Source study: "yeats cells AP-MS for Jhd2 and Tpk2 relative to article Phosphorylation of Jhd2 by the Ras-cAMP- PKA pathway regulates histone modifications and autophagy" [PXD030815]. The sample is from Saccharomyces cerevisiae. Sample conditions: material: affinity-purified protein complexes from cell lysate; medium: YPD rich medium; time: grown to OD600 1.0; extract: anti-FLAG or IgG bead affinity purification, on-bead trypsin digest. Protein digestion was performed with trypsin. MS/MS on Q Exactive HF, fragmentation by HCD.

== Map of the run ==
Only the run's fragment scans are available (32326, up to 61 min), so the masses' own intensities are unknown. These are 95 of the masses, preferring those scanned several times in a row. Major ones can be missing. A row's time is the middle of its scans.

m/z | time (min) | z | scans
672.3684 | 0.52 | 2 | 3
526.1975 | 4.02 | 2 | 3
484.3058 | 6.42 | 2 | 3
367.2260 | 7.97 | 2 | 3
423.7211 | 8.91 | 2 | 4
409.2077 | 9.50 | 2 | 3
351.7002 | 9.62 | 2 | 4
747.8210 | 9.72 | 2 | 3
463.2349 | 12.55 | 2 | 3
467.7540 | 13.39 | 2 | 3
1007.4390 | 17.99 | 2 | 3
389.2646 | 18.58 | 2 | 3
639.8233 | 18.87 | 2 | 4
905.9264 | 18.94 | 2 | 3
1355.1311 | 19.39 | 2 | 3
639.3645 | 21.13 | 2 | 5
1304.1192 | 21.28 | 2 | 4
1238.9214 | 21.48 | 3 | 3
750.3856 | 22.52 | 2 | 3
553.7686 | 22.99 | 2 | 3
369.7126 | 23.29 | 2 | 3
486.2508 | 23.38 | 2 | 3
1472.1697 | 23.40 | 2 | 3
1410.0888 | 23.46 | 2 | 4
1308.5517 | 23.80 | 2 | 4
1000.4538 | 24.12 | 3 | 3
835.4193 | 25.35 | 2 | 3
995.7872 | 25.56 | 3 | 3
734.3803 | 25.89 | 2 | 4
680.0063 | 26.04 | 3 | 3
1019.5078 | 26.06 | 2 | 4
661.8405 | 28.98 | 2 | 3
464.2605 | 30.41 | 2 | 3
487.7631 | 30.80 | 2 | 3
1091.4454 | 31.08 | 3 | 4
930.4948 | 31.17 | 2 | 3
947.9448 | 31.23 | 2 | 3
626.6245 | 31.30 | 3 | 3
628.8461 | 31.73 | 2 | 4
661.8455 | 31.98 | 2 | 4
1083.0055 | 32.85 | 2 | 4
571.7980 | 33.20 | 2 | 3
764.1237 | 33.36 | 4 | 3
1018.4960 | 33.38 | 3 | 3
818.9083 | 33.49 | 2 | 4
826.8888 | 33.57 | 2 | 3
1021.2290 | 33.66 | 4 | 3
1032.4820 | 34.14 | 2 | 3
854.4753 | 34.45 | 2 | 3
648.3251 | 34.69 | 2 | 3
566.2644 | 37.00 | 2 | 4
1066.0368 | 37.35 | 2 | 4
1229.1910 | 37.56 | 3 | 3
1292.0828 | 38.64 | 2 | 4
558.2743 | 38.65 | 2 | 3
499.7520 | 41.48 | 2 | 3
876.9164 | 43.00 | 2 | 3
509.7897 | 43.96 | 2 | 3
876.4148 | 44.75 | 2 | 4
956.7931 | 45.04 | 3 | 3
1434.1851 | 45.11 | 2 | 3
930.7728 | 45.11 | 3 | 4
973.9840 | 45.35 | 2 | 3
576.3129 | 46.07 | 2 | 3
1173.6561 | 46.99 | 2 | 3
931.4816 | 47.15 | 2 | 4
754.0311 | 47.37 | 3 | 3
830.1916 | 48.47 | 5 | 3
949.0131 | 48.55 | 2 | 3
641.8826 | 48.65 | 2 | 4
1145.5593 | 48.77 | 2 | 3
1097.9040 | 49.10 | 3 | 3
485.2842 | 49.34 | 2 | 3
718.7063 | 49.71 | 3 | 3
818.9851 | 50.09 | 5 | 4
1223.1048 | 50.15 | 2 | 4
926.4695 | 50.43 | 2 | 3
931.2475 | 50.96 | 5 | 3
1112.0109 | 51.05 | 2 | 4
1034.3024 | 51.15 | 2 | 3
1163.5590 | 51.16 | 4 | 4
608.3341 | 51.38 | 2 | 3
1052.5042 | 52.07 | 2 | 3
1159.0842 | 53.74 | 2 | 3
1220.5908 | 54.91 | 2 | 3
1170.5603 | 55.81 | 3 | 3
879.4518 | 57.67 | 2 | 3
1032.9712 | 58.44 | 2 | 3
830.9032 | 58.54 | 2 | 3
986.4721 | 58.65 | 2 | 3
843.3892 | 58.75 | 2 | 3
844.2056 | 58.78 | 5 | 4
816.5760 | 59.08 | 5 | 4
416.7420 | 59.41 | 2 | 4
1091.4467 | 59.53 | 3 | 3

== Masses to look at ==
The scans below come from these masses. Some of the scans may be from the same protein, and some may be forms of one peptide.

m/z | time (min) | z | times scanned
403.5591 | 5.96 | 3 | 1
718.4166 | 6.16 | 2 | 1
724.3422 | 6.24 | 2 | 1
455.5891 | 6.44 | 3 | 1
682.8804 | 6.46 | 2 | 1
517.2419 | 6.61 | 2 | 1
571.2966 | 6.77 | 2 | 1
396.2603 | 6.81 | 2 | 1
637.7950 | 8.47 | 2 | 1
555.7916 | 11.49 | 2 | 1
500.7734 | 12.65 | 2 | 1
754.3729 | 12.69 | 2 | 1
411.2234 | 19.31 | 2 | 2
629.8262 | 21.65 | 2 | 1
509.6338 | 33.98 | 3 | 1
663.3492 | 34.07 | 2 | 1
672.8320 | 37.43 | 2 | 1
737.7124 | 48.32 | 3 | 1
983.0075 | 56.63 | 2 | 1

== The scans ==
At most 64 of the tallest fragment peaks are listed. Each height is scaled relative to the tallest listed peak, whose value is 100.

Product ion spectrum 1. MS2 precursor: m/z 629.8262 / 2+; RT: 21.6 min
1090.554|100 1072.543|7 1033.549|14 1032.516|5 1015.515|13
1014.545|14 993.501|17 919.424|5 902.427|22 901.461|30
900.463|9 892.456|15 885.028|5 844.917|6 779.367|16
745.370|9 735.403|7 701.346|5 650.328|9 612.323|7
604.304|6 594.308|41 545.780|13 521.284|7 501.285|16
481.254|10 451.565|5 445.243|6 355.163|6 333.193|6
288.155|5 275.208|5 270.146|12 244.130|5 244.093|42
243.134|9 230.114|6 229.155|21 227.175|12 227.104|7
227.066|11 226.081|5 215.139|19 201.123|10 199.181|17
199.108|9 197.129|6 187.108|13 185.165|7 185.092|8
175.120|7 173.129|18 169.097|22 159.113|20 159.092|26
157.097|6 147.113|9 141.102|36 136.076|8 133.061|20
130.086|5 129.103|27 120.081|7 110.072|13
What it could be: {"APPTLEEFQAR": "99%"}
Protein: 25S rRNA (cytosine(2870)-C(5))-methyltransferase (NOP2, P40991)
Assignments:
1090.554|100(y9) 1072.543|7(y9-H2O) 1033.549|14(unknown) 1032.516|5(unknown) 1015.515|13(unknown)
1014.545|14(unknown) 993.501|17(y8) 919.424|5(unknown) 902.427|22(unknown) 901.461|30(unknown)
900.463|9(unknown) 892.456|15(y7) 885.028|5(unknown) 844.917|6(unknown) 779.367|16(y6)
745.370|9(unknown) 735.403|7(unknown) 701.346|5(unknown) 650.328|9(y5) 612.323|7(unknown)
604.304|6(unknown) 594.308|41(y10^2) 545.780|13(y9^2) 521.284|7(y4) 501.285|16(unknown)
481.254|10(unknown) 451.565|5(unknown) 445.243|6(unknown) 355.163|6(unknown) 333.193|6(unknown)
288.155|5(unknown) 275.208|5(unknown) 270.146|12(unknown) 244.130|5(unknown) 244.093|42(unknown)
243.134|9(unknown) 230.114|6(unknown) 229.155|21(unknown) 227.175|12(unknown) 227.104|7(unknown)
227.066|11(unknown) 226.081|5(unknown) 215.139|19(unknown) 201.123|10(unknown) 199.181|17(unknown)
199.108|9(unknown) 197.129|6(unknown) 187.108|13(unknown) 185.165|7(unknown) 185.092|8(unknown)
175.120|7(y1) 173.129|18(unknown) 169.097|22(b2) 159.113|20(unknown) 159.092|26(unknown)
157.097|6(unknown) 147.113|9(unknown) 141.102|36(a2) 136.076|8(unknown) 133.061|20(unknown)
130.086|5(unknown) 129.103|27(unknown) 120.081|7(immonium F) 110.072|13(unknown)

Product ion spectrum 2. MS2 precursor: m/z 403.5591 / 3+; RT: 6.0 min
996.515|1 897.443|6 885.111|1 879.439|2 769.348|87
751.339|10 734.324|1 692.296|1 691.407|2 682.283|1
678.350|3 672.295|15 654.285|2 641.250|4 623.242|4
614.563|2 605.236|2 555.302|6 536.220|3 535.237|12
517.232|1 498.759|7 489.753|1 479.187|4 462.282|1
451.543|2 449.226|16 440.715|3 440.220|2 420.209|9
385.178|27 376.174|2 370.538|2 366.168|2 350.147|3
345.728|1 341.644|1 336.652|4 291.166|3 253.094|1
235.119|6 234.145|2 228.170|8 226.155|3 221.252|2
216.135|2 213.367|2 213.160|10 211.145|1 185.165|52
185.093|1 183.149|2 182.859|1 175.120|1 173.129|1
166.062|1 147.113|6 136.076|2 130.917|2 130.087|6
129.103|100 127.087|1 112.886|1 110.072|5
What it could be: {"VIVKPHDEGSK": "99%"}
Protein: Large ribosomal subunit protein eL27A (RPL27A, P0C2H6) (or a close relative)
Assignments:
996.515|1(y9) 897.443|6(y8) 885.111|1(unknown) 879.439|2(y8-H2O) 769.348|87(y7)
751.339|10(y7-H2O) 734.324|1(unknown) 692.296|1(unknown) 691.407|2(unknown) 682.283|1(unknown)
678.350|3(unknown) 672.295|15(y6) 654.285|2(y6-H2O) 641.250|4(unknown) 623.242|4(internal-PHDEGS)
614.563|2(unknown) 605.236|2(unknown) 555.302|6(y10^2) 536.220|3(unknown) 535.237|12(y5)
517.232|1(unknown) 498.759|7(y9^2) 489.753|1(y9-H2O^2) 479.187|4(internal-PHDE) 462.282|1(internal-VKPH)
451.543|2(unknown) 449.226|16(y8^2) 440.715|3(y8-NH3^2) 440.220|2(y8-H2O^2) 420.209|9(y4)
385.178|27(y7^2) 376.174|2(y7-H2O^2) 370.538|2(y10^3) 366.168|2(unknown) 350.147|3(internal-PHD)
345.728|1(unknown) 341.644|1(unknown) 336.652|4(y6^2) 291.166|3(y3) 253.094|1(internal-HD)
235.119|6(internal-PH) 234.145|2(y2) 228.170|8(internal-VK) 226.155|3(internal-KP) 221.252|2(unknown)
216.135|2(y2-H2O) 213.367|2(unknown) 213.160|10(b2) 211.145|1(unknown) 185.165|52(a2)
185.093|1(unknown) 183.149|2(unknown) 182.859|1(unknown) 175.120|1(unknown) 173.129|1(unknown)
166.062|1(unknown) 147.113|6(y1) 136.076|2(unknown) 130.917|2(unknown) 130.087|6(y1-NH3)
129.103|100(y1-H2O) 127.087|1(unknown) 112.886|1(unknown) 110.072|5(immonium H)

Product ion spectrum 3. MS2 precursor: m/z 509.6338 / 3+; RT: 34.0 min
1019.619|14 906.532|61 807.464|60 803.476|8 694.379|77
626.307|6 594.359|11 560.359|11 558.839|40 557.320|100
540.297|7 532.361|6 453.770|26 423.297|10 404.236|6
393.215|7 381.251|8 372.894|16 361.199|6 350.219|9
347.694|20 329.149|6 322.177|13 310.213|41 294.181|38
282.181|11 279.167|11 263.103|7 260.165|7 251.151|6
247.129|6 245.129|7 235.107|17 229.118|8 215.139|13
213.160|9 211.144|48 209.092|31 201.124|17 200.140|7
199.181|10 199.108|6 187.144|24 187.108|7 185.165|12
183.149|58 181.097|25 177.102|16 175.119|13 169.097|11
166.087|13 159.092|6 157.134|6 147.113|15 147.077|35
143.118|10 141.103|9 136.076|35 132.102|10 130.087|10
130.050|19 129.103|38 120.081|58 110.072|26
What it could be: {"EPIAPIVIHPVWR": "99%"}
Protein: Suppressor of yeast profilin deletion (SYP1, P25623)
Assignments:
1019.619|14(y8) 906.532|61(y7) 807.464|60(y6) 803.476|8(unknown) 694.379|77(y5)
626.307|6(unknown) 594.359|11(y10^2) 560.359|11(internal-PIVIH) 558.839|40(y9^2) 557.320|100(y4)
540.297|7(y4-NH3) 532.361|6(unknown) 453.770|26(y7^2) 423.297|10(internal-PIVI) 404.236|6(y6^2)
393.215|7(b4-H2O) 381.251|8(internal-APIV) 372.894|16(unknown) 361.199|6(y2) 350.219|9(internal-VIH)
347.694|20(y5^2) 329.149|6(unknown) 322.177|13(b3-H2O) 310.213|41(internal-PIV) 294.181|38(unknown)
282.181|11(internal-PIA) 279.167|11(y4^2) 263.103|7(unknown) 260.165|7(unknown) 251.151|6(internal-IH)
247.129|6(unknown) 245.129|7(unknown) 235.107|17(unknown) 229.118|8(unknown) 215.139|13(unknown)
213.160|9(internal-IV) 211.144|48(internal-PI) 209.092|31(b2-H2O) 201.124|17(unknown) 200.140|7(unknown)
199.181|10(unknown) 199.108|6(a2) 187.144|24(unknown) 187.108|7(unknown) 185.165|12(internal-IV-CO)
183.149|58(internal-PI-CO) 181.097|25(unknown) 177.102|16(unknown) 175.119|13(y1) 169.097|11(internal-AP)
166.087|13(unknown) 159.092|6(immonium W) 157.134|6(unknown) 147.113|15(unknown) 147.077|35(unknown)
143.118|10(unknown) 141.103|9(internal-AP-CO) 136.076|35(unknown) 132.102|10(unknown) 130.087|10(unknown)
130.050|19(unknown) 129.103|38(unknown) 120.081|58(unknown) 110.072|26(immonium H)

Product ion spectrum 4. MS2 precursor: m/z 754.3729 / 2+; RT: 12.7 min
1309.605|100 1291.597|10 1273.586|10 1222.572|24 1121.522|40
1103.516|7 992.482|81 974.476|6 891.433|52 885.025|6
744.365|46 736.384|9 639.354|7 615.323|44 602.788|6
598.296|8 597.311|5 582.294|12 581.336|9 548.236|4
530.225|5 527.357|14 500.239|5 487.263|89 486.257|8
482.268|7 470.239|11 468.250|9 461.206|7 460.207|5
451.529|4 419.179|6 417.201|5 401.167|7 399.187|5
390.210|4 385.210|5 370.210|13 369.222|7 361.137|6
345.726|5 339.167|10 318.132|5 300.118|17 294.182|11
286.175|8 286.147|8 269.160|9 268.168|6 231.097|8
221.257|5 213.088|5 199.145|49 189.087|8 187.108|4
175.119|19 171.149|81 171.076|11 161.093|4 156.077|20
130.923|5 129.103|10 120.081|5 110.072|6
What it could be: {"VVSTETFEQPSQR": "99%"}
Protein: Large ribosomal subunit protein eL27A (RPL27A, P0C2H6) (or a close relative)
Assignments:
1309.605|100(y11) 1291.597|10(y11-H2O) 1273.586|10(unknown) 1222.572|24(y10) 1121.522|40(y9)
1103.516|7(y9-H2O) 992.482|81(y8) 974.476|6(y8-H2O) 891.433|52(y7) 885.025|6(unknown)
744.365|46(y6) 736.384|9(unknown) 639.354|7(unknown) 615.323|44(y5) 602.788|6(y10-H2O^2)
598.296|8(y5-NH3) 597.311|5(y5-H2O) 582.294|12(unknown) 581.336|9(unknown) 548.236|4(unknown)
530.225|5(unknown) 527.357|14(unknown) 500.239|5(unknown) 487.263|89(y4) 486.257|8(unknown)
482.268|7(unknown) 470.239|11(y4-NH3) 468.250|9(unknown) 461.206|7(unknown) 460.207|5(unknown)
451.529|4(unknown) 419.179|6(internal-STET) 417.201|5(internal-VSTE) 401.167|7(unknown) 399.187|5(unknown)
390.210|4(y3) 385.210|5(unknown) 370.210|13(unknown) 369.222|7(unknown) 361.137|6(unknown)
345.726|5(unknown) 339.167|10(unknown) 318.132|5(internal-STE) 300.118|17(internal-STE-H2O) 294.182|11(unknown)
286.175|8(b3) 286.147|8(unknown) 269.160|9(unknown) 268.168|6(b3-H2O) 231.097|8(internal-TE)
221.257|5(unknown) 213.088|5(internal-TE-H2O) 199.145|49(b2) 189.087|8(internal-ST) 187.108|4(internal-VS)
175.119|19(y1) 171.149|81(a2) 171.076|11(internal-ST-H2O) 161.093|4(internal-ST-CO) 156.077|20(unknown)
130.923|5(unknown) 129.103|10(unknown) 120.081|5(immonium F) 110.072|6(unknown)

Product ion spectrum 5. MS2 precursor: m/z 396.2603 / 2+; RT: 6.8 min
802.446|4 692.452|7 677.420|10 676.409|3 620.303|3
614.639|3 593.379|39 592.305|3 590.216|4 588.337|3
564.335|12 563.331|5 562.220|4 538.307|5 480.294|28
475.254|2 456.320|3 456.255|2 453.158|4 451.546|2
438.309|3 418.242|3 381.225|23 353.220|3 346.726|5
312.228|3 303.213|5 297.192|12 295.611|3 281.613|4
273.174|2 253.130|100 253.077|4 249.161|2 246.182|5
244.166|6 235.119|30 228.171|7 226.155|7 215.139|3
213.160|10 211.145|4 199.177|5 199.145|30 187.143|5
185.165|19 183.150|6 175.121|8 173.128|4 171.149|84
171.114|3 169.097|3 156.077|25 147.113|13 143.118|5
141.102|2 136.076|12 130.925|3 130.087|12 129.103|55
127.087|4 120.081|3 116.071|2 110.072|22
What it could be: {"VVIVKPH": "99%"}
Protein: Large ribosomal subunit protein eL27A (RPL27A, P0C2H6) (or a close relative)
Assignments:
802.446|4(unknown) 692.452|7(y6) 677.420|10(unknown) 676.409|3(unknown) 620.303|3(unknown)
614.639|3(unknown) 593.379|39(y5) 592.305|3(unknown) 590.216|4(unknown) 588.337|3(unknown)
564.335|12(unknown) 563.331|5(unknown) 562.220|4(unknown) 538.307|5(unknown) 480.294|28(y4)
475.254|2(unknown) 456.320|3(unknown) 456.255|2(unknown) 453.158|4(unknown) 451.546|2(unknown)
438.309|3(internal-IVKP) 418.242|3(unknown) 381.225|23(y3) 353.220|3(unknown) 346.726|5(y6^2)
312.228|3(b3) 303.213|5(unknown) 297.192|12(y5^2) 295.611|3(unknown) 281.613|4(unknown)
273.174|2(unknown) 253.130|100(y2) 253.077|4(unknown) 249.161|2(unknown) 246.182|5(unknown)
244.166|6(unknown) 235.119|30(y2-H2O) 228.171|7(internal-VK) 226.155|7(internal-KP) 215.139|3(unknown)
213.160|10(internal-VI) 211.145|4(unknown) 199.177|5(unknown) 199.145|30(b2) 187.143|5(unknown)
185.165|19(internal-VI-CO) 183.150|6(unknown) 175.121|8(unknown) 173.128|4(unknown) 171.149|84(a2)
171.114|3(unknown) 169.097|3(unknown) 156.077|25(y1) 147.113|13(unknown) 143.118|5(unknown)
141.102|2(unknown) 136.076|12(unknown) 130.925|3(unknown) 130.087|12(unknown) 129.103|55(unknown)
127.087|4(unknown) 120.081|3(unknown) 116.071|2(unknown) 110.072|22(immonium H)

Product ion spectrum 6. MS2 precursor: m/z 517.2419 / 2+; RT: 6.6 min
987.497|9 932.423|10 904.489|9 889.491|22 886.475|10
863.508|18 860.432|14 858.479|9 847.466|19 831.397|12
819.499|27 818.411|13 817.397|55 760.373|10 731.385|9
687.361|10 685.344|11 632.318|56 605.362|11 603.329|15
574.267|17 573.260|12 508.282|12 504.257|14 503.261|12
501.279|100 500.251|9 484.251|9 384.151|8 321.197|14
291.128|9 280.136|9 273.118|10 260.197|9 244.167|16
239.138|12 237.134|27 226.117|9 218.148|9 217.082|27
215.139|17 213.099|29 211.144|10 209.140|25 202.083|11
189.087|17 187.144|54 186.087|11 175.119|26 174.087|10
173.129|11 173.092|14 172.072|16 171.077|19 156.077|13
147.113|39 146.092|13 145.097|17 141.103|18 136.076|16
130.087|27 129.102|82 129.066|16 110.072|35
What it could be: {"TDGQMPQTR": "99%"}
Protein: Elongation factor Tu, mitochondrial (TUF1, P02992)
Assignments:
987.497|9(unknown) 932.423|10(y8) 904.489|9(unknown) 889.491|22(unknown) 886.475|10(unknown)
863.508|18(unknown) 860.432|14(unknown) 858.479|9(unknown) 847.466|19(unknown) 831.397|12(unknown)
819.499|27(unknown) 818.411|13(unknown) 817.397|55(y7) 760.373|10(y6) 731.385|9(unknown)
687.361|10(unknown) 685.344|11(unknown) 632.318|56(y5) 605.362|11(unknown) 603.329|15(unknown)
574.267|17(unknown) 573.260|12(unknown) 508.282|12(unknown) 504.257|14(unknown) 503.261|12(unknown)
501.279|100(y4) 500.251|9(unknown) 484.251|9(y4-NH3) 384.151|8(b4-H2O) 321.197|14(unknown)
291.128|9(unknown) 280.136|9(unknown) 273.118|10(unknown) 260.197|9(unknown) 244.167|16(unknown)
239.138|12(unknown) 237.134|27(unknown) 226.117|9(unknown) 218.148|9(unknown) 217.082|27(b2)
215.139|17(unknown) 213.099|29(unknown) 211.144|10(unknown) 209.140|25(unknown) 202.083|11(unknown)
189.087|17(a2) 187.144|54(unknown) 186.087|11(unknown) 175.119|26(y1) 174.087|10(unknown)
173.129|11(unknown) 173.092|14(unknown) 172.072|16(unknown) 171.077|19(unknown) 156.077|13(unknown)
147.113|39(unknown) 146.092|13(unknown) 145.097|17(unknown) 141.103|18(unknown) 136.076|16(unknown)
130.087|27(unknown) 129.102|82(unknown) 129.066|16(unknown) 110.072|35(unknown)

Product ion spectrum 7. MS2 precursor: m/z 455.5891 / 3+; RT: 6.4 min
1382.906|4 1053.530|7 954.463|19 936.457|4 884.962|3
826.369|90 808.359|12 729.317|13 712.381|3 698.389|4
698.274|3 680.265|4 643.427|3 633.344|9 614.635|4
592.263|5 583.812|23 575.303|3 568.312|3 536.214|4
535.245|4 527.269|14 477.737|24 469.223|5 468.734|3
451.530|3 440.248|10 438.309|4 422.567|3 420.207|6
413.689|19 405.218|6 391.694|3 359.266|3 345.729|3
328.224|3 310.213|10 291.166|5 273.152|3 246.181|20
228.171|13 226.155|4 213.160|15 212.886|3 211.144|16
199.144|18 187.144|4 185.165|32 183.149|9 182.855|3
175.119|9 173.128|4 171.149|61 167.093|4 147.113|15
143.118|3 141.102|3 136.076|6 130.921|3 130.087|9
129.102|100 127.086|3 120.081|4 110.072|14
What it could be: {"VVIVKPH(cam)DEGSK": "50%", "VVIVKPHD(cam)EGSK": "25%"}
Protein: Large ribosomal subunit protein eL27A (RPL27A, P0C2H6) (or a close relative), if the peptide is right
Assignments under the best match:
1382.906|4(unknown) 1053.530|7(y9) 954.463|19(y8) 936.457|4(y8-H2O) 884.962|3(unknown)
826.369|90(y7) 808.359|12(y7-H2O) 729.317|13(y6) 712.381|3(unknown) 698.389|4(unknown)
698.274|3(unknown) 680.265|4(internal-PH(cam)DEGS) 643.427|3(unknown) 633.344|9(y11^2) 614.635|4(unknown)
592.263|5(unknown) 583.812|23(y10^2) 575.303|3(y10-NH3^2) 568.312|3(unknown) 536.214|4(internal-PH(cam)DE)
535.245|4(unknown) 527.269|14(y9^2) 477.737|24(y8^2) 469.223|5(y8-NH3^2) 468.734|3(y8-H2O^2)
451.530|3(unknown) 440.248|10(unknown) 438.309|4(internal-IVKP) 422.567|3(y11^3) 420.207|6(y4)
413.689|19(y7^2) 405.218|6(unknown) 391.694|3(unknown) 359.266|3(unknown) 345.729|3(unknown)
328.224|3(unknown) 310.213|10(b6-NH3^2) 291.166|5(y3) 273.152|3(unknown) 246.181|20(unknown)
228.171|13(internal-VK) 226.155|4(internal-KP) 213.160|15(internal-VI) 212.886|3(unknown) 211.144|16(unknown)
199.144|18(b2) 187.144|4(unknown) 185.165|32(internal-VI-CO) 183.149|9(unknown) 182.855|3(unknown)
175.119|9(unknown) 173.128|4(unknown) 171.149|61(a2) 167.093|4(unknown) 147.113|15(y1)
143.118|3(unknown) 141.102|3(unknown) 136.076|6(unknown) 130.921|3(unknown) 130.087|9(y1-NH3)
129.102|100(y1-H2O) 127.086|3(unknown) 120.081|4(unknown) 110.072|14(immonium H)

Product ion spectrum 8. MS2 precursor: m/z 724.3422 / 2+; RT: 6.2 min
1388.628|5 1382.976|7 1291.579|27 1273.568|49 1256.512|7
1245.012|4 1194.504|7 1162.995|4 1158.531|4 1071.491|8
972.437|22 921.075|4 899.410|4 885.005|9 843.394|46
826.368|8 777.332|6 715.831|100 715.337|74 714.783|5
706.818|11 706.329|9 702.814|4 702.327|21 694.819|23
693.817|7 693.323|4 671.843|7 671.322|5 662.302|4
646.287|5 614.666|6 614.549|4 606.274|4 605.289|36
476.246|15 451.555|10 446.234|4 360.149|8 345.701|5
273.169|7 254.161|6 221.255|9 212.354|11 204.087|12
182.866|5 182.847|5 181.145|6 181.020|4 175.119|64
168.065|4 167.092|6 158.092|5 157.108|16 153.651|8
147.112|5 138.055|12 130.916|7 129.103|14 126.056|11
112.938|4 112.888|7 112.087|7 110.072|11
What it could be: {"RPSTTQGDEVSDR": "99%"}
Protein: 25S rRNA (cytosine(2870)-C(5))-methyltransferase (NOP2, P40991)
Assignments:
1388.628|5(unknown) 1382.976|7(unknown) 1291.579|27(y12) 1273.568|49(b12) 1256.512|7(unknown)
1245.012|4(unknown) 1194.504|7(y11) 1162.995|4(unknown) 1158.531|4(b11) 1071.491|8(b10)
972.437|22(b9) 921.075|4(unknown) 899.410|4(unknown) 885.005|9(unknown) 843.394|46(b8)
826.368|8(b8-NH3) 777.332|6(y7) 715.831|100(precursor-NH3^2) 715.337|74(precursor-H2O^2) 714.783|5(unknown)
706.818|11(unknown) 706.329|9(unknown) 702.814|4(unknown) 702.327|21(unknown) 694.819|23(unknown)
693.817|7(unknown) 693.323|4(unknown) 671.843|7(unknown) 671.322|5(unknown) 662.302|4(unknown)
646.287|5(y12^2) 614.666|6(unknown) 614.549|4(unknown) 606.274|4(unknown) 605.289|36(y5)
476.246|15(y4) 451.555|10(unknown) 446.234|4(unknown) 360.149|8(y3-NH3) 345.701|5(unknown)
273.169|7(unknown) 254.161|6(b2) 221.255|9(unknown) 212.354|11(unknown) 204.087|12(unknown)
182.866|5(unknown) 182.847|5(unknown) 181.145|6(unknown) 181.020|4(unknown) 175.119|64(y1)
168.065|4(unknown) 167.092|6(unknown) 158.092|5(y1-NH3) 157.108|16(y1-H2O) 153.651|8(unknown)
147.112|5(unknown) 138.055|12(unknown) 130.916|7(unknown) 129.103|14(unknown) 126.056|11(unknown)
112.938|4(unknown) 112.888|7(unknown) 112.087|7(immonium R-NH3) 110.072|11(unknown)

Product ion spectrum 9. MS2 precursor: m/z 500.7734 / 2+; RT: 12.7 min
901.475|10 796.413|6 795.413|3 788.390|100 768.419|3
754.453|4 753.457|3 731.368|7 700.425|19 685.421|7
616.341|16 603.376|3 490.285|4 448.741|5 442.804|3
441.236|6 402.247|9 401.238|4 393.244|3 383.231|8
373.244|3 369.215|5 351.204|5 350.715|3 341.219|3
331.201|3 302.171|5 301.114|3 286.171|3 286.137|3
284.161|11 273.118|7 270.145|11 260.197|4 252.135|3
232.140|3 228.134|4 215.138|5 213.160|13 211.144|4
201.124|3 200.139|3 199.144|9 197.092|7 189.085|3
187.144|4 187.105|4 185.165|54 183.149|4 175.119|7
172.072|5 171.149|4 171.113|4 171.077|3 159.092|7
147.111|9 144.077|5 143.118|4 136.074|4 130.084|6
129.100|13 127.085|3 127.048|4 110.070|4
What it could be: {"VIGDDVAVGR": "99%"}
Protein: Dihydroxyacetone kinase 1 (DAK1, P54838)
Assignments:
901.475|10(y9) 796.413|6(unknown) 795.413|3(unknown) 788.390|100(y8) 768.419|3(unknown)
754.453|4(unknown) 753.457|3(unknown) 731.368|7(y7) 700.425|19(unknown) 685.421|7(unknown)
616.341|16(y6) 603.376|3(unknown) 490.285|4(unknown) 448.741|5(unknown) 442.804|3(unknown)
441.236|6(unknown) 402.247|9(y4) 401.238|4(unknown) 393.244|3(unknown) 383.231|8(unknown)
373.244|3(unknown) 369.215|5(unknown) 351.204|5(unknown) 350.715|3(unknown) 341.219|3(unknown)
331.201|3(unknown) 302.171|5(unknown) 301.114|3(unknown) 286.171|3(unknown) 286.137|3(internal-IGD)
284.161|11(unknown) 273.118|7(unknown) 270.145|11(unknown) 260.197|4(unknown) 252.135|3(unknown)
232.140|3(y2) 228.134|4(internal-AVG) 215.138|5(unknown) 213.160|13(b2) 211.144|4(unknown)
201.124|3(unknown) 200.139|3(unknown) 199.144|9(unknown) 197.092|7(unknown) 189.085|3(unknown)
187.144|4(unknown) 187.105|4(unknown) 185.165|54(a2) 183.149|4(unknown) 175.119|7(y1)
172.072|5(unknown) 171.149|4(unknown) 171.113|4(internal-IG) 171.077|3(unknown) 159.092|7(unknown)
147.111|9(unknown) 144.077|5(unknown) 143.118|4(internal-IG-CO) 136.074|4(unknown) 130.084|6(unknown)
129.100|13(unknown) 127.085|3(unknown) 127.048|4(unknown) 110.070|4(unknown)

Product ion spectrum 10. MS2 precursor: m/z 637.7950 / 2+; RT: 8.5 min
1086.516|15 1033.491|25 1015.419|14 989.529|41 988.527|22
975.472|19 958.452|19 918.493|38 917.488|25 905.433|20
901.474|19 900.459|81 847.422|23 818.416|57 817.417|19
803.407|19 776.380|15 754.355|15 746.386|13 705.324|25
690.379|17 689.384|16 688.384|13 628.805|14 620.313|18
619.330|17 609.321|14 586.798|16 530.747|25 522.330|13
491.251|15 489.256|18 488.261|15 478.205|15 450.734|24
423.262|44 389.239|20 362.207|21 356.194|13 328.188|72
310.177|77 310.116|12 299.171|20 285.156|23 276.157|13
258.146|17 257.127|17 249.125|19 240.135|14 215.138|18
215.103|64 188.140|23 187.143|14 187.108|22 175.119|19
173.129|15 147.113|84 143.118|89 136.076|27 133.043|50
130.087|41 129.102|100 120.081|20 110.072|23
What it could be: {"VDC(cam)PGHADYIK": "99%"}
Protein: Elongation factor Tu, mitochondrial (TUF1, P02992)
Assignments:
1086.516|15(unknown) 1033.491|25(unknown) 1015.419|14(unknown) 989.529|41(unknown) 988.527|22(unknown)
975.472|19(unknown) 958.452|19(unknown) 918.493|38(unknown) 917.488|25(unknown) 905.433|20(unknown)
901.474|19(unknown) 900.459|81(y8) 847.422|23(unknown) 818.416|57(unknown) 817.417|19(unknown)
803.407|19(y7) 776.380|15(unknown) 754.355|15(unknown) 746.386|13(y6) 705.324|25(unknown)
690.379|17(unknown) 689.384|16(unknown) 688.384|13(unknown) 628.805|14(unknown) 620.313|18(unknown)
619.330|17(unknown) 609.321|14(y5) 586.798|16(unknown) 530.747|25(y9^2) 522.330|13(unknown)
491.251|15(unknown) 489.256|18(unknown) 488.261|15(unknown) 478.205|15(internal-PGHAD) 450.734|24(y8^2)
423.262|44(y3) 389.239|20(unknown) 362.207|21(unknown) 356.194|13(unknown) 328.188|72(unknown)
310.177|77(unknown) 310.116|12(unknown) 299.171|20(unknown) 285.156|23(unknown) 276.157|13(unknown)
258.146|17(unknown) 257.127|17(unknown) 249.125|19(unknown) 240.135|14(unknown) 215.138|18(unknown)
215.103|64(b2) 188.140|23(unknown) 187.143|14(unknown) 187.108|22(a2) 175.119|19(unknown)
173.129|15(unknown) 147.113|84(y1) 143.118|89(unknown) 136.076|27(immonium Y) 133.043|50(immonium C(cam))
130.087|41(y1-NH3) 129.102|100(y1-H2O) 120.081|20(unknown) 110.072|23(immonium H)

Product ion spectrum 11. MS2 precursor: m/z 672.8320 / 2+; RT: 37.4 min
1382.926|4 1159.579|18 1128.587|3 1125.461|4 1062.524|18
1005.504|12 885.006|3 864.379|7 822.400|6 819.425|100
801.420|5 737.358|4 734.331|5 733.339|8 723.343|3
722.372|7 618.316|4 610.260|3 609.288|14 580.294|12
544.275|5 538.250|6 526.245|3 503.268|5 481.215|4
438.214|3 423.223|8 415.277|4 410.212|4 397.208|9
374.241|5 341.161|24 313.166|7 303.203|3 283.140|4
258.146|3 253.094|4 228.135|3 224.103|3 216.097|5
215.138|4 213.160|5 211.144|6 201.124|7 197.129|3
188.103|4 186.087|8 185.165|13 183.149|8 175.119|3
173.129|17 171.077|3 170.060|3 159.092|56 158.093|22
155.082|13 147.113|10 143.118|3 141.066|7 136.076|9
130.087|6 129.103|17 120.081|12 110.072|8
What it could be: {"NAPGWPIADFEK": "99%"}
Protein: Dihydroxyacetone kinase 1 (DAK1, P54838)
Assignments:
1382.926|4(unknown) 1159.579|18(y10) 1128.587|3(unknown) 1125.461|4(unknown) 1062.524|18(y9)
1005.504|12(y8) 885.006|3(unknown) 864.379|7(unknown) 822.400|6(unknown) 819.425|100(y7)
801.420|5(y7-H2O) 737.358|4(unknown) 734.331|5(unknown) 733.339|8(unknown) 723.343|3(unknown)
722.372|7(y6) 618.316|4(unknown) 610.260|3(unknown) 609.288|14(y5) 580.294|12(y10^2)
544.275|5(internal-PIADF) 538.250|6(y4) 526.245|3(b5) 503.268|5(unknown) 481.215|4(unknown)
438.214|3(internal-PGWP) 423.223|8(y3) 415.277|4(unknown) 410.212|4(y7^2) 397.208|9(internal-PIAD)
374.241|5(unknown) 341.161|24(internal-PGW) 313.166|7(unknown) 303.203|3(unknown) 283.140|4(b3)
258.146|3(y2-H2O) 253.094|4(unknown) 228.135|3(unknown) 224.103|3(unknown) 216.097|5(unknown)
215.138|4(unknown) 213.160|5(unknown) 211.144|6(internal-PI) 201.124|7(unknown) 197.129|3(unknown)
188.103|4(unknown) 186.087|8(b2) 185.165|13(unknown) 183.149|8(internal-PI-CO) 175.119|3(unknown)
173.129|17(unknown) 171.077|3(unknown) 170.060|3(unknown) 159.092|56(immonium W) 158.093|22(a2)
155.082|13(internal-PG) 147.113|10(y1) 143.118|3(unknown) 141.066|7(unknown) 136.076|9(unknown)
130.087|6(y1-NH3) 129.103|17(y1-H2O) 120.081|12(immonium F) 110.072|8(unknown)

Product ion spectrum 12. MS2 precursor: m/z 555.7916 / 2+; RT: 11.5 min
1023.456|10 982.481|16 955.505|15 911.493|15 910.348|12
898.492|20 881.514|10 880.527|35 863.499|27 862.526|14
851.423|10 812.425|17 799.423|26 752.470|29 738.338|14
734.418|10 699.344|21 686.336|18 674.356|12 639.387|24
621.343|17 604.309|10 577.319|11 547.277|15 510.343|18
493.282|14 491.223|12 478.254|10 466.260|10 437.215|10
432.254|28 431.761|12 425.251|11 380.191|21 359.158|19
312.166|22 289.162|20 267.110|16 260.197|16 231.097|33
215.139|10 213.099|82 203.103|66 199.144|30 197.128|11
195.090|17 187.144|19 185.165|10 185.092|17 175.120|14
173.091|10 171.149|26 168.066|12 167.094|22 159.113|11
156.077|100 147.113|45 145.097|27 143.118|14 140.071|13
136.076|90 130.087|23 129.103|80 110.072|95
What it could be: {"KGEELEIVGH": "99%"}
Protein: Elongation factor Tu, mitochondrial (TUF1, P02992)
Assignments:
1023.456|10(unknown) 982.481|16(y9) 955.505|15(b9) 911.493|15(unknown) 910.348|12(unknown)
898.492|20(b8) 881.514|10(unknown) 880.527|35(unknown) 863.499|27(unknown) 862.526|14(unknown)
851.423|10(unknown) 812.425|17(unknown) 799.423|26(b7) 752.470|29(unknown) 738.338|14(unknown)
734.418|10(unknown) 699.344|21(unknown) 686.336|18(b6) 674.356|12(unknown) 639.387|24(unknown)
621.343|17(unknown) 604.309|10(unknown) 577.319|11(unknown) 547.277|15(precursor-NH3^2) 510.343|18(unknown)
493.282|14(unknown) 491.223|12(unknown) 478.254|10(b9^2) 466.260|10(unknown) 437.215|10(unknown)
432.254|28(unknown) 431.761|12(unknown) 425.251|11(y4) 380.191|21(unknown) 359.158|19(unknown)
312.166|22(y3) 289.162|20(unknown) 267.110|16(unknown) 260.197|16(unknown) 231.097|33(unknown)
215.139|10(unknown) 213.099|82(y2) 203.103|66(unknown) 199.144|30(unknown) 197.128|11(unknown)
195.090|17(unknown) 187.144|19(unknown) 185.165|10(unknown) 185.092|17(unknown) 175.120|14(unknown)
173.091|10(unknown) 171.149|26(unknown) 168.066|12(unknown) 167.094|22(unknown) 159.113|11(unknown)
156.077|100(y1) 147.113|45(unknown) 145.097|27(unknown) 143.118|14(unknown) 140.071|13(unknown)
136.076|90(unknown) 130.087|23(unknown) 129.103|80(unknown) 110.072|95(immonium H)

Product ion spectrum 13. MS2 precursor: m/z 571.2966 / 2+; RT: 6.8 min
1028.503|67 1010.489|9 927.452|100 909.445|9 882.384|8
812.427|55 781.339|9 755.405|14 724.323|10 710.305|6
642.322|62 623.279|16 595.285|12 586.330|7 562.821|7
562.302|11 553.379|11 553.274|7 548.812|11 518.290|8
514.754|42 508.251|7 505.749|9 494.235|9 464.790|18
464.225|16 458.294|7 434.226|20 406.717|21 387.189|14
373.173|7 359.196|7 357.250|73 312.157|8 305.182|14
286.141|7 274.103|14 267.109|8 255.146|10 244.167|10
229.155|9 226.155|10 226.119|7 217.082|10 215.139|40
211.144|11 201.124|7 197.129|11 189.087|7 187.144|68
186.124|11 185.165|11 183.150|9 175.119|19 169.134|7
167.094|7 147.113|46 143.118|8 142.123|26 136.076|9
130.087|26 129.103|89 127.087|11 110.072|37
What it could be: {"ITDGLAHESAK": "99%"}
Protein: Suppressor of yeast profilin deletion (SYP1, P25623)
Assignments:
1028.503|67(y10) 1010.489|9(y10-H2O) 927.452|100(y9) 909.445|9(y9-H2O) 882.384|8(unknown)
812.427|55(y8) 781.339|9(unknown) 755.405|14(y7) 724.323|10(unknown) 710.305|6(unknown)
642.322|62(y6) 623.279|16(unknown) 595.285|12(unknown) 586.330|7(unknown) 562.821|7(unknown)
562.302|11(unknown) 553.379|11(unknown) 553.274|7(y5-H2O) 548.812|11(unknown) 518.290|8(unknown)
514.754|42(y10^2) 508.251|7(unknown) 505.749|9(y10-H2O^2) 494.235|9(unknown) 464.790|18(unknown)
464.225|16(unknown) 458.294|7(unknown) 434.226|20(y4) 406.717|21(y8^2) 387.189|14(b4)
373.173|7(unknown) 359.196|7(a4) 357.250|73(unknown) 312.157|8(b3-H2O) 305.182|14(y3)
286.141|7(internal-DGL) 274.103|14(internal-TDG) 267.109|8(internal-HE) 255.146|10(unknown) 244.167|10(unknown)
229.155|9(unknown) 226.155|10(unknown) 226.119|7(unknown) 217.082|10(internal-TD) 215.139|40(b2)
211.144|11(unknown) 201.124|7(y2-NH3) 197.129|11(b2-H2O) 189.087|7(internal-TD-CO) 187.144|68(a2)
186.124|11(unknown) 185.165|11(unknown) 183.150|9(unknown) 175.119|19(unknown) 169.134|7(unknown)
167.094|7(unknown) 147.113|46(y1) 143.118|8(unknown) 142.123|26(unknown) 136.076|9(unknown)
130.087|26(y1-NH3) 129.103|89(y1-H2O) 127.087|11(unknown) 110.072|37(immonium H)

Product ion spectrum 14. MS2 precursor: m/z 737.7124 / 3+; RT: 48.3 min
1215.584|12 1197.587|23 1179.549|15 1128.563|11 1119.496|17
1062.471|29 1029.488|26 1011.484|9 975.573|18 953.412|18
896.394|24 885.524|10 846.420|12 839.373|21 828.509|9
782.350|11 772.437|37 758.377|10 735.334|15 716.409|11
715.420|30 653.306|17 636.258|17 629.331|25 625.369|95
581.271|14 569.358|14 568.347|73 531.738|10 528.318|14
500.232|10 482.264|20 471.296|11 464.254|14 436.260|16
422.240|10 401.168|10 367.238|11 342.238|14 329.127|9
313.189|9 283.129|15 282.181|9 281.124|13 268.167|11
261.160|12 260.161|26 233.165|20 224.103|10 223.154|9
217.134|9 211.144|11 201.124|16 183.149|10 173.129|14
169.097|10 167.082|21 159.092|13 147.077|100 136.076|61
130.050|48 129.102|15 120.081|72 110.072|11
What it could be: unknown

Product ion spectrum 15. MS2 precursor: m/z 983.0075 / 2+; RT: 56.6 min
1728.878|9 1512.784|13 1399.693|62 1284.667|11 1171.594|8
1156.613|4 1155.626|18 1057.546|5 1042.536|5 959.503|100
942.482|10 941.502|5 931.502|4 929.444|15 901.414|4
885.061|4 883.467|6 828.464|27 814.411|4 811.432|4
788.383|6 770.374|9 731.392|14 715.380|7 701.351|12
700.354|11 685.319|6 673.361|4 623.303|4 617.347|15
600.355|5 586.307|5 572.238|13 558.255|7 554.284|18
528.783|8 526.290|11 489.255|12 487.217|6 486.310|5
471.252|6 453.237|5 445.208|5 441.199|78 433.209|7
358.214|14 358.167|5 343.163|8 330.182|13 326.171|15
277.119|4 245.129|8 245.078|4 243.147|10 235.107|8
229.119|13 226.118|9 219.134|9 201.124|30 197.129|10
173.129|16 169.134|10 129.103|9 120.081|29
What it could be: {"DLNKPFLMPVEDIFSIS": "99%"}
Protein: Elongation factor Tu, mitochondrial (TUF1, P02992)
Assignments:
1728.878|9(b15-H2O) 1512.784|13(b13) 1399.693|62(b12) 1284.667|11(b11) 1171.594|8(unknown)
1156.613|4(unknown) 1155.626|18(b10) 1057.546|5(unknown) 1042.536|5(unknown) 959.503|100(b8)
942.482|10(b8-NH3) 941.502|5(b8-H2O) 931.502|4(unknown) 929.444|15(unknown) 901.414|4(unknown)
885.061|4(unknown) 883.467|6(unknown) 828.464|27(b7) 814.411|4(unknown) 811.432|4(b7-NH3)
788.383|6(unknown) 770.374|9(unknown) 731.392|14(unknown) 715.380|7(b6) 701.351|12(internal-PVEDIF)
700.354|11(b12^2) 685.319|6(unknown) 673.361|4(unknown) 623.303|4(unknown) 617.347|15(unknown)
600.355|5(unknown) 586.307|5(internal-PFLMP) 572.238|13(unknown) 558.255|7(unknown) 554.284|18(internal-PVEDI)
528.783|8(b9^2) 526.290|11(unknown) 489.255|12(internal-PFLM) 487.217|6(unknown) 486.310|5(internal-KPFL)
471.252|6(b4) 453.237|5(y4) 445.208|5(unknown) 441.199|78(internal-PVED) 433.209|7(unknown)
358.214|14(internal-PFL) 358.167|5(unknown) 343.163|8(b3) 330.182|13(unknown) 326.171|15(internal-PVE)
277.119|4(unknown) 245.129|8(internal-PF) 245.078|4(internal-ED) 243.147|10(internal-NK) 235.107|8(internal-FS)
229.119|13(b2) 226.118|9(unknown) 219.134|9(y2) 201.124|30(a2) 197.129|10(internal-PV)
173.129|16(unknown) 169.134|10(internal-PV-CO) 129.103|9(unknown) 120.081|29(immonium F)

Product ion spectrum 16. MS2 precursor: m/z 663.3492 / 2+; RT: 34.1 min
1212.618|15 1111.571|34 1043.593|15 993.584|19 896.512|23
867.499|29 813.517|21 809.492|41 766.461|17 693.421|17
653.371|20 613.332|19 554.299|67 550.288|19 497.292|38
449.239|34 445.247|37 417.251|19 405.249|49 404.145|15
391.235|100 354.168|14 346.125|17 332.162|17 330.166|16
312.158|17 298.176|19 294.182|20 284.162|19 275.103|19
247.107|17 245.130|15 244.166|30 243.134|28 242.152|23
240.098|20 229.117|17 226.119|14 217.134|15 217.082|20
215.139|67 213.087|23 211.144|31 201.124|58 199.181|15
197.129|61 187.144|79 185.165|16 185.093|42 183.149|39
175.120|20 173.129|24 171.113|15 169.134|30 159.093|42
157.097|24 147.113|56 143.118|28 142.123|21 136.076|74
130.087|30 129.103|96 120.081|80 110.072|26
What it could be: {"LTDETLVYPFK": "90%"}
Protein: Pentafunctional AROM polypeptide (ARO1, P08566)
Assignments:
1212.618|15(y10) 1111.571|34(y9) 1043.593|15(unknown) 993.584|19(unknown) 896.512|23(unknown)
867.499|29(y7) 813.517|21(unknown) 809.492|41(unknown) 766.461|17(unknown) 693.421|17(unknown)
653.371|20(y5) 613.332|19(unknown) 554.299|67(y4) 550.288|19(unknown) 497.292|38(unknown)
449.239|34(unknown) 445.247|37(unknown) 417.251|19(unknown) 405.249|49(unknown) 404.145|15(unknown)
391.235|100(y3) 354.168|14(unknown) 346.125|17(internal-TDE) 332.162|17(unknown) 330.166|16(b3)
312.158|17(b3-H2O) 298.176|19(unknown) 294.182|20(y2) 284.162|19(unknown) 275.103|19(unknown)
247.107|17(unknown) 245.130|15(unknown) 244.166|30(unknown) 243.134|28(unknown) 242.152|23(unknown)
240.098|20(unknown) 229.117|17(unknown) 226.119|14(unknown) 217.134|15(unknown) 217.082|20(unknown)
215.139|67(b2) 213.087|23(unknown) 211.144|31(unknown) 201.124|58(unknown) 199.181|15(unknown)
197.129|61(b2-H2O) 187.144|79(a2) 185.165|16(unknown) 185.093|42(unknown) 183.149|39(unknown)
175.120|20(unknown) 173.129|24(unknown) 171.113|15(unknown) 169.134|30(unknown) 159.093|42(unknown)
157.097|24(unknown) 147.113|56(y1) 143.118|28(unknown) 142.123|21(unknown) 136.076|74(immonium Y)
130.087|30(y1-NH3) 129.103|96(y1-H2O) 120.081|80(immonium F) 110.072|26(unknown)

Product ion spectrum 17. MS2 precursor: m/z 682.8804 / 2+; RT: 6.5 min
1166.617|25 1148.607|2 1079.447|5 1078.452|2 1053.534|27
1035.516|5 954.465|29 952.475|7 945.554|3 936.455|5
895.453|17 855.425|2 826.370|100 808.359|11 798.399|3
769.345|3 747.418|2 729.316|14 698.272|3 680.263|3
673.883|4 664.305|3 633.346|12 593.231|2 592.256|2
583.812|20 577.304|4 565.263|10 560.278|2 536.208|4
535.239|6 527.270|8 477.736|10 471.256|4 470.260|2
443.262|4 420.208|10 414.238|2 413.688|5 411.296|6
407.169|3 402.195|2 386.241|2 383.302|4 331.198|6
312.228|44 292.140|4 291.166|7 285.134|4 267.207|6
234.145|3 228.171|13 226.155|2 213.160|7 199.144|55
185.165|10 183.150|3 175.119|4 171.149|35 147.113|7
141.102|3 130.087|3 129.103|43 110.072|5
Relative to scan 2, the neutral mass is about 156.09 Da heavier. Recurring here: that scan's y1, y2, y3, y4 and y5. Shifted by that mass, divided by the ion's charge: scan 2's y8 to 1053.534 (y9 here), y8^2 to 527.270 (y9^2 here), y10^2 to 633.346 (y11^2 here).
What it could be: {"VVIVKPH(cam)DEGSK": "60%", "VVIVKPHD(cam)EGSK": "15%"}
Protein: Large ribosomal subunit protein eL27A (RPL27A, P0C2H6) (or a close relative), if the peptide is right
Assignments under the best match:
1166.617|25(y10) 1148.607|2(y10-H2O) 1079.447|5(unknown) 1078.452|2(unknown) 1053.534|27(y9)
1035.516|5(y9-H2O) 954.465|29(y8) 952.475|7(unknown) 945.554|3(b8) 936.455|5(y8-H2O)
895.453|17(unknown) 855.425|2(unknown) 826.370|100(y7) 808.359|11(y7-H2O) 798.399|3(unknown)
769.345|3(unknown) 747.418|2(unknown) 729.316|14(y6) 698.272|3(unknown) 680.263|3(internal-PH(cam)DEGS)
673.883|4(unknown) 664.305|3(unknown) 633.346|12(y11^2) 593.231|2(internal-PH(cam)DEG) 592.256|2(unknown)
583.812|20(y10^2) 577.304|4(unknown) 565.263|10(unknown) 560.278|2(unknown) 536.208|4(internal-PH(cam)DE)
535.239|6(y5) 527.270|8(y9^2) 477.736|10(y8^2) 471.256|4(unknown) 470.260|2(unknown)
443.262|4(unknown) 420.208|10(y4) 414.238|2(unknown) 413.688|5(y7^2) 411.296|6(b4)
407.169|3(internal-PH(cam)D) 402.195|2(y4-H2O) 386.241|2(unknown) 383.302|4(a4) 331.198|6(unknown)
312.228|44(b3) 292.140|4(internal-PH(cam)) 291.166|7(y3) 285.134|4(unknown) 267.207|6(unknown)
234.145|3(y2) 228.171|13(internal-VK) 226.155|2(internal-KP) 213.160|7(internal-VI) 199.144|55(b2)
185.165|10(internal-VI-CO) 183.150|3(unknown) 175.119|4(unknown) 171.149|35(a2) 147.113|7(y1)
141.102|3(unknown) 130.087|3(y1-NH3) 129.103|43(y1-H2O) 110.072|5(immonium H)

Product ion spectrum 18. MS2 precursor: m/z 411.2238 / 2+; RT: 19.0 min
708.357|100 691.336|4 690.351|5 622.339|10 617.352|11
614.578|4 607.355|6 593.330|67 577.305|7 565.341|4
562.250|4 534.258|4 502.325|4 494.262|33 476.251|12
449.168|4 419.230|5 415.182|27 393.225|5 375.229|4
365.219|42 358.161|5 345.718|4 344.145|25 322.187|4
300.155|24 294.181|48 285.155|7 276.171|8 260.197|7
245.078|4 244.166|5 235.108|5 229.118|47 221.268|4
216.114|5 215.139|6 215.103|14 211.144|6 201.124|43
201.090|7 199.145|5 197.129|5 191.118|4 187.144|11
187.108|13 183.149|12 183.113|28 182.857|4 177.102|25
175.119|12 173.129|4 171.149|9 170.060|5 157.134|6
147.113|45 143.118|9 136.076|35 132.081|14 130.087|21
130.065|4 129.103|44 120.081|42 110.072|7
What it could be: {"LDVEAFK": "99%"}
Protein: Large ribosomal subunit protein eL27A (RPL27A, P0C2H6) (or a close relative)
Assignments:
708.357|100(y6) 691.336|4(y6-NH3) 690.351|5(y6-H2O) 622.339|10(unknown) 617.352|11(unknown)
614.578|4(unknown) 607.355|6(unknown) 593.330|67(y5) 577.305|7(unknown) 565.341|4(unknown)
562.250|4(unknown) 534.258|4(unknown) 502.325|4(unknown) 494.262|33(y4) 476.251|12(y4-H2O)
449.168|4(unknown) 419.230|5(unknown) 415.182|27(internal-DVEA) 393.225|5(unknown) 375.229|4(unknown)
365.219|42(y3) 358.161|5(unknown) 345.718|4(unknown) 344.145|25(internal-DVE) 322.187|4(unknown)
300.155|24(internal-VEA) 294.181|48(y2) 285.155|7(unknown) 276.171|8(y2-H2O) 260.197|7(unknown)
245.078|4(unknown) 244.166|5(unknown) 235.108|5(unknown) 229.118|47(b2) 221.268|4(unknown)
216.114|5(unknown) 215.139|6(unknown) 215.103|14(internal-DV) 211.144|6(unknown) 201.124|43(a2)
201.090|7(unknown) 199.145|5(unknown) 197.129|5(unknown) 191.118|4(unknown) 187.144|11(unknown)
187.108|13(internal-DV-CO) 183.149|12(unknown) 183.113|28(unknown) 182.857|4(unknown) 177.102|25(unknown)
175.119|12(unknown) 173.129|4(unknown) 171.149|9(unknown) 170.060|5(unknown) 157.134|6(unknown)
147.113|45(y1) 143.118|9(unknown) 136.076|35(unknown) 132.081|14(unknown) 130.087|21(y1-NH3)
130.065|4(unknown) 129.103|44(y1-H2O) 120.081|42(immonium F) 110.072|7(unknown)

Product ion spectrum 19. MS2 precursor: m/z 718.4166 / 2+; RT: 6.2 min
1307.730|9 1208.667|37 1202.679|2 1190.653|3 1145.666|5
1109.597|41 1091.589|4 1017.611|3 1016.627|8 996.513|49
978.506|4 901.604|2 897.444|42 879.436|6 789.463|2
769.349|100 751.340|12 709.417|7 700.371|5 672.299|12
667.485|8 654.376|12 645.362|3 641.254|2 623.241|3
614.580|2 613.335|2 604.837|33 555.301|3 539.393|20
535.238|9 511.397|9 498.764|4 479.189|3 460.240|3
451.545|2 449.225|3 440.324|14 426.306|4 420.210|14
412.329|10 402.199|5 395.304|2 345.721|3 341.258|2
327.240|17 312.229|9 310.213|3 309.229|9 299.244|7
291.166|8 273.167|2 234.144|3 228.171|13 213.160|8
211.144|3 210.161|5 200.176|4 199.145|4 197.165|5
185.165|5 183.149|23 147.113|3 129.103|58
Compared with scan 2, this peptide measures about 227.16 Da heavier. Shared peaks include scan 2's y5, y6, y7, y8, y8^2, y9, y9^2 and y10^2. Shifted by that mass: scan 2's b2 to 440.324 (b4 here).
What it could be: {"KVVIVKPHDEGSK": "99%"}
Protein: Large ribosomal subunit protein eL27A (RPL27A, P0C2H6) (or a close relative)
Assignments:
1307.730|9(y12) 1208.667|37(y11) 1202.679|2(b11) 1190.653|3(y11-H2O) 1145.666|5(b10)
1109.597|41(y10) 1091.589|4(y10-H2O) 1017.611|3(unknown) 1016.627|8(b9) 996.513|49(y9)
978.506|4(y9-H2O) 901.604|2(b8) 897.444|42(y8) 879.436|6(y8-H2O) 789.463|2(unknown)
769.349|100(y7) 751.340|12(y7-H2O) 709.417|7(precursor-H2O^2) 700.371|5(unknown) 672.299|12(y6)
667.485|8(b6) 654.376|12(y12^2) 645.362|3(b12^2) 641.254|2(unknown) 623.241|3(internal-PHDEGS)
614.580|2(unknown) 613.335|2(unknown) 604.837|33(y11^2) 555.301|3(y10^2) 539.393|20(b5)
535.238|9(y5) 511.397|9(a5) 498.764|4(y9^2) 479.189|3(internal-PHDE) 460.240|3(unknown)
451.545|2(unknown) 449.225|3(y8^2) 440.324|14(b4) 426.306|4(unknown) 420.210|14(y4)
412.329|10(a4) 402.199|5(y4-H2O) 395.304|2(unknown) 345.721|3(unknown) 341.258|2(internal-IVK)
327.240|17(b3) 312.229|9(internal-VVI) 310.213|3(b3-NH3) 309.229|9(b3-H2O) 299.244|7(a3)
291.166|8(y3) 273.167|2(unknown) 234.144|3(y2) 228.171|13(b2) 213.160|8(internal-VI)
211.144|3(b2-NH3) 210.161|5(b2-H2O) 200.176|4(a2) 199.145|4(internal-VV) 197.165|5(unknown)
185.165|5(internal-VI-CO) 183.149|23(unknown) 147.113|3(y1) 129.103|58(y1-H2O)

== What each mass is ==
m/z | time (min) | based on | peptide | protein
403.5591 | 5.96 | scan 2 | VIVKPHDEGSK | RPL27A (or a close relative)
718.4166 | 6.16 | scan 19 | KVVIVKPHDEGSK | RPL27A (or a close relative)
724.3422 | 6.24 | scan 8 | RPSTTQGDEVSDR | NOP2
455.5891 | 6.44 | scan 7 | VVIVKPH(cam)DEGSK (only a guess) | RPL27A (or a close relative), if the peptide is right
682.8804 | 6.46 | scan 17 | VVIVKPH(cam)DEGSK (uncertain) | RPL27A (or a close relative), if the peptide is right
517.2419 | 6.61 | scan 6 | TDGQMPQTR | TUF1
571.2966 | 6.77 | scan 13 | ITDGLAHESAK | SYP1
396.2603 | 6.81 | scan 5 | VVIVKPH | RPL27A (or a close relative)
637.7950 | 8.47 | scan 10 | VDC(cam)PGHADYIK | TUF1
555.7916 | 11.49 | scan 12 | KGEELEIVGH | TUF1
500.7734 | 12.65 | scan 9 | VIGDDVAVGR | DAK1
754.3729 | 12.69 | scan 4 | VVSTETFEQPSQR | RPL27A (or a close relative)
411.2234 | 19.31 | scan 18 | LDVEAFK | RPL27A (or a close relative)
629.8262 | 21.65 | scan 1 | APPTLEEFQAR | NOP2
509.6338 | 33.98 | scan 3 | EPIAPIVIHPVWR | SYP1
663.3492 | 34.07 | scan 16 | LTDETLVYPFK | ARO1
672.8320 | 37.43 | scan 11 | NAPGWPIADFEK | DAK1
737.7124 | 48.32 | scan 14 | unknown | -
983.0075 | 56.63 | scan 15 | DLNKPFLMPVEDIFSIS | TUF1

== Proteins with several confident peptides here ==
- Scans 1 and 8: 2 peptides of 25S rRNA (cytosine(2870)-C(5))-methyltransferase (NOP2, P40991). These scans cover residues 12-22 and 36-48 of its 618 residues.
- Scans 2, 4, 5, 18 and 19: 5 peptides of Large ribosomal subunit protein eL27A (RPL27A, P0C2H6). These scans cover residues 22-34, 87-93 and 95-107 of its 136 residues. Each could also come from a close relative. Scans 7 and 17 may belong here too.
- Scans 3 and 13: 2 peptides of Suppressor of yeast profilin deletion (SYP1, P25623). These scans cover residues 705-717 and 800-810 of its 870 residues.
- Scans 6, 10, 12 and 15: 4 peptides of Elongation factor Tu, mitochondrial (TUF1, P02992). These scans cover residues 116-126, 145-153, 244-260 and 277-286 of its 437 residues.
- Scans 9 and 11: 2 peptides of Dihydroxyacetone kinase 1 (DAK1, P54838). These scans cover residues 130-139 and 349-360 of its 584 residues.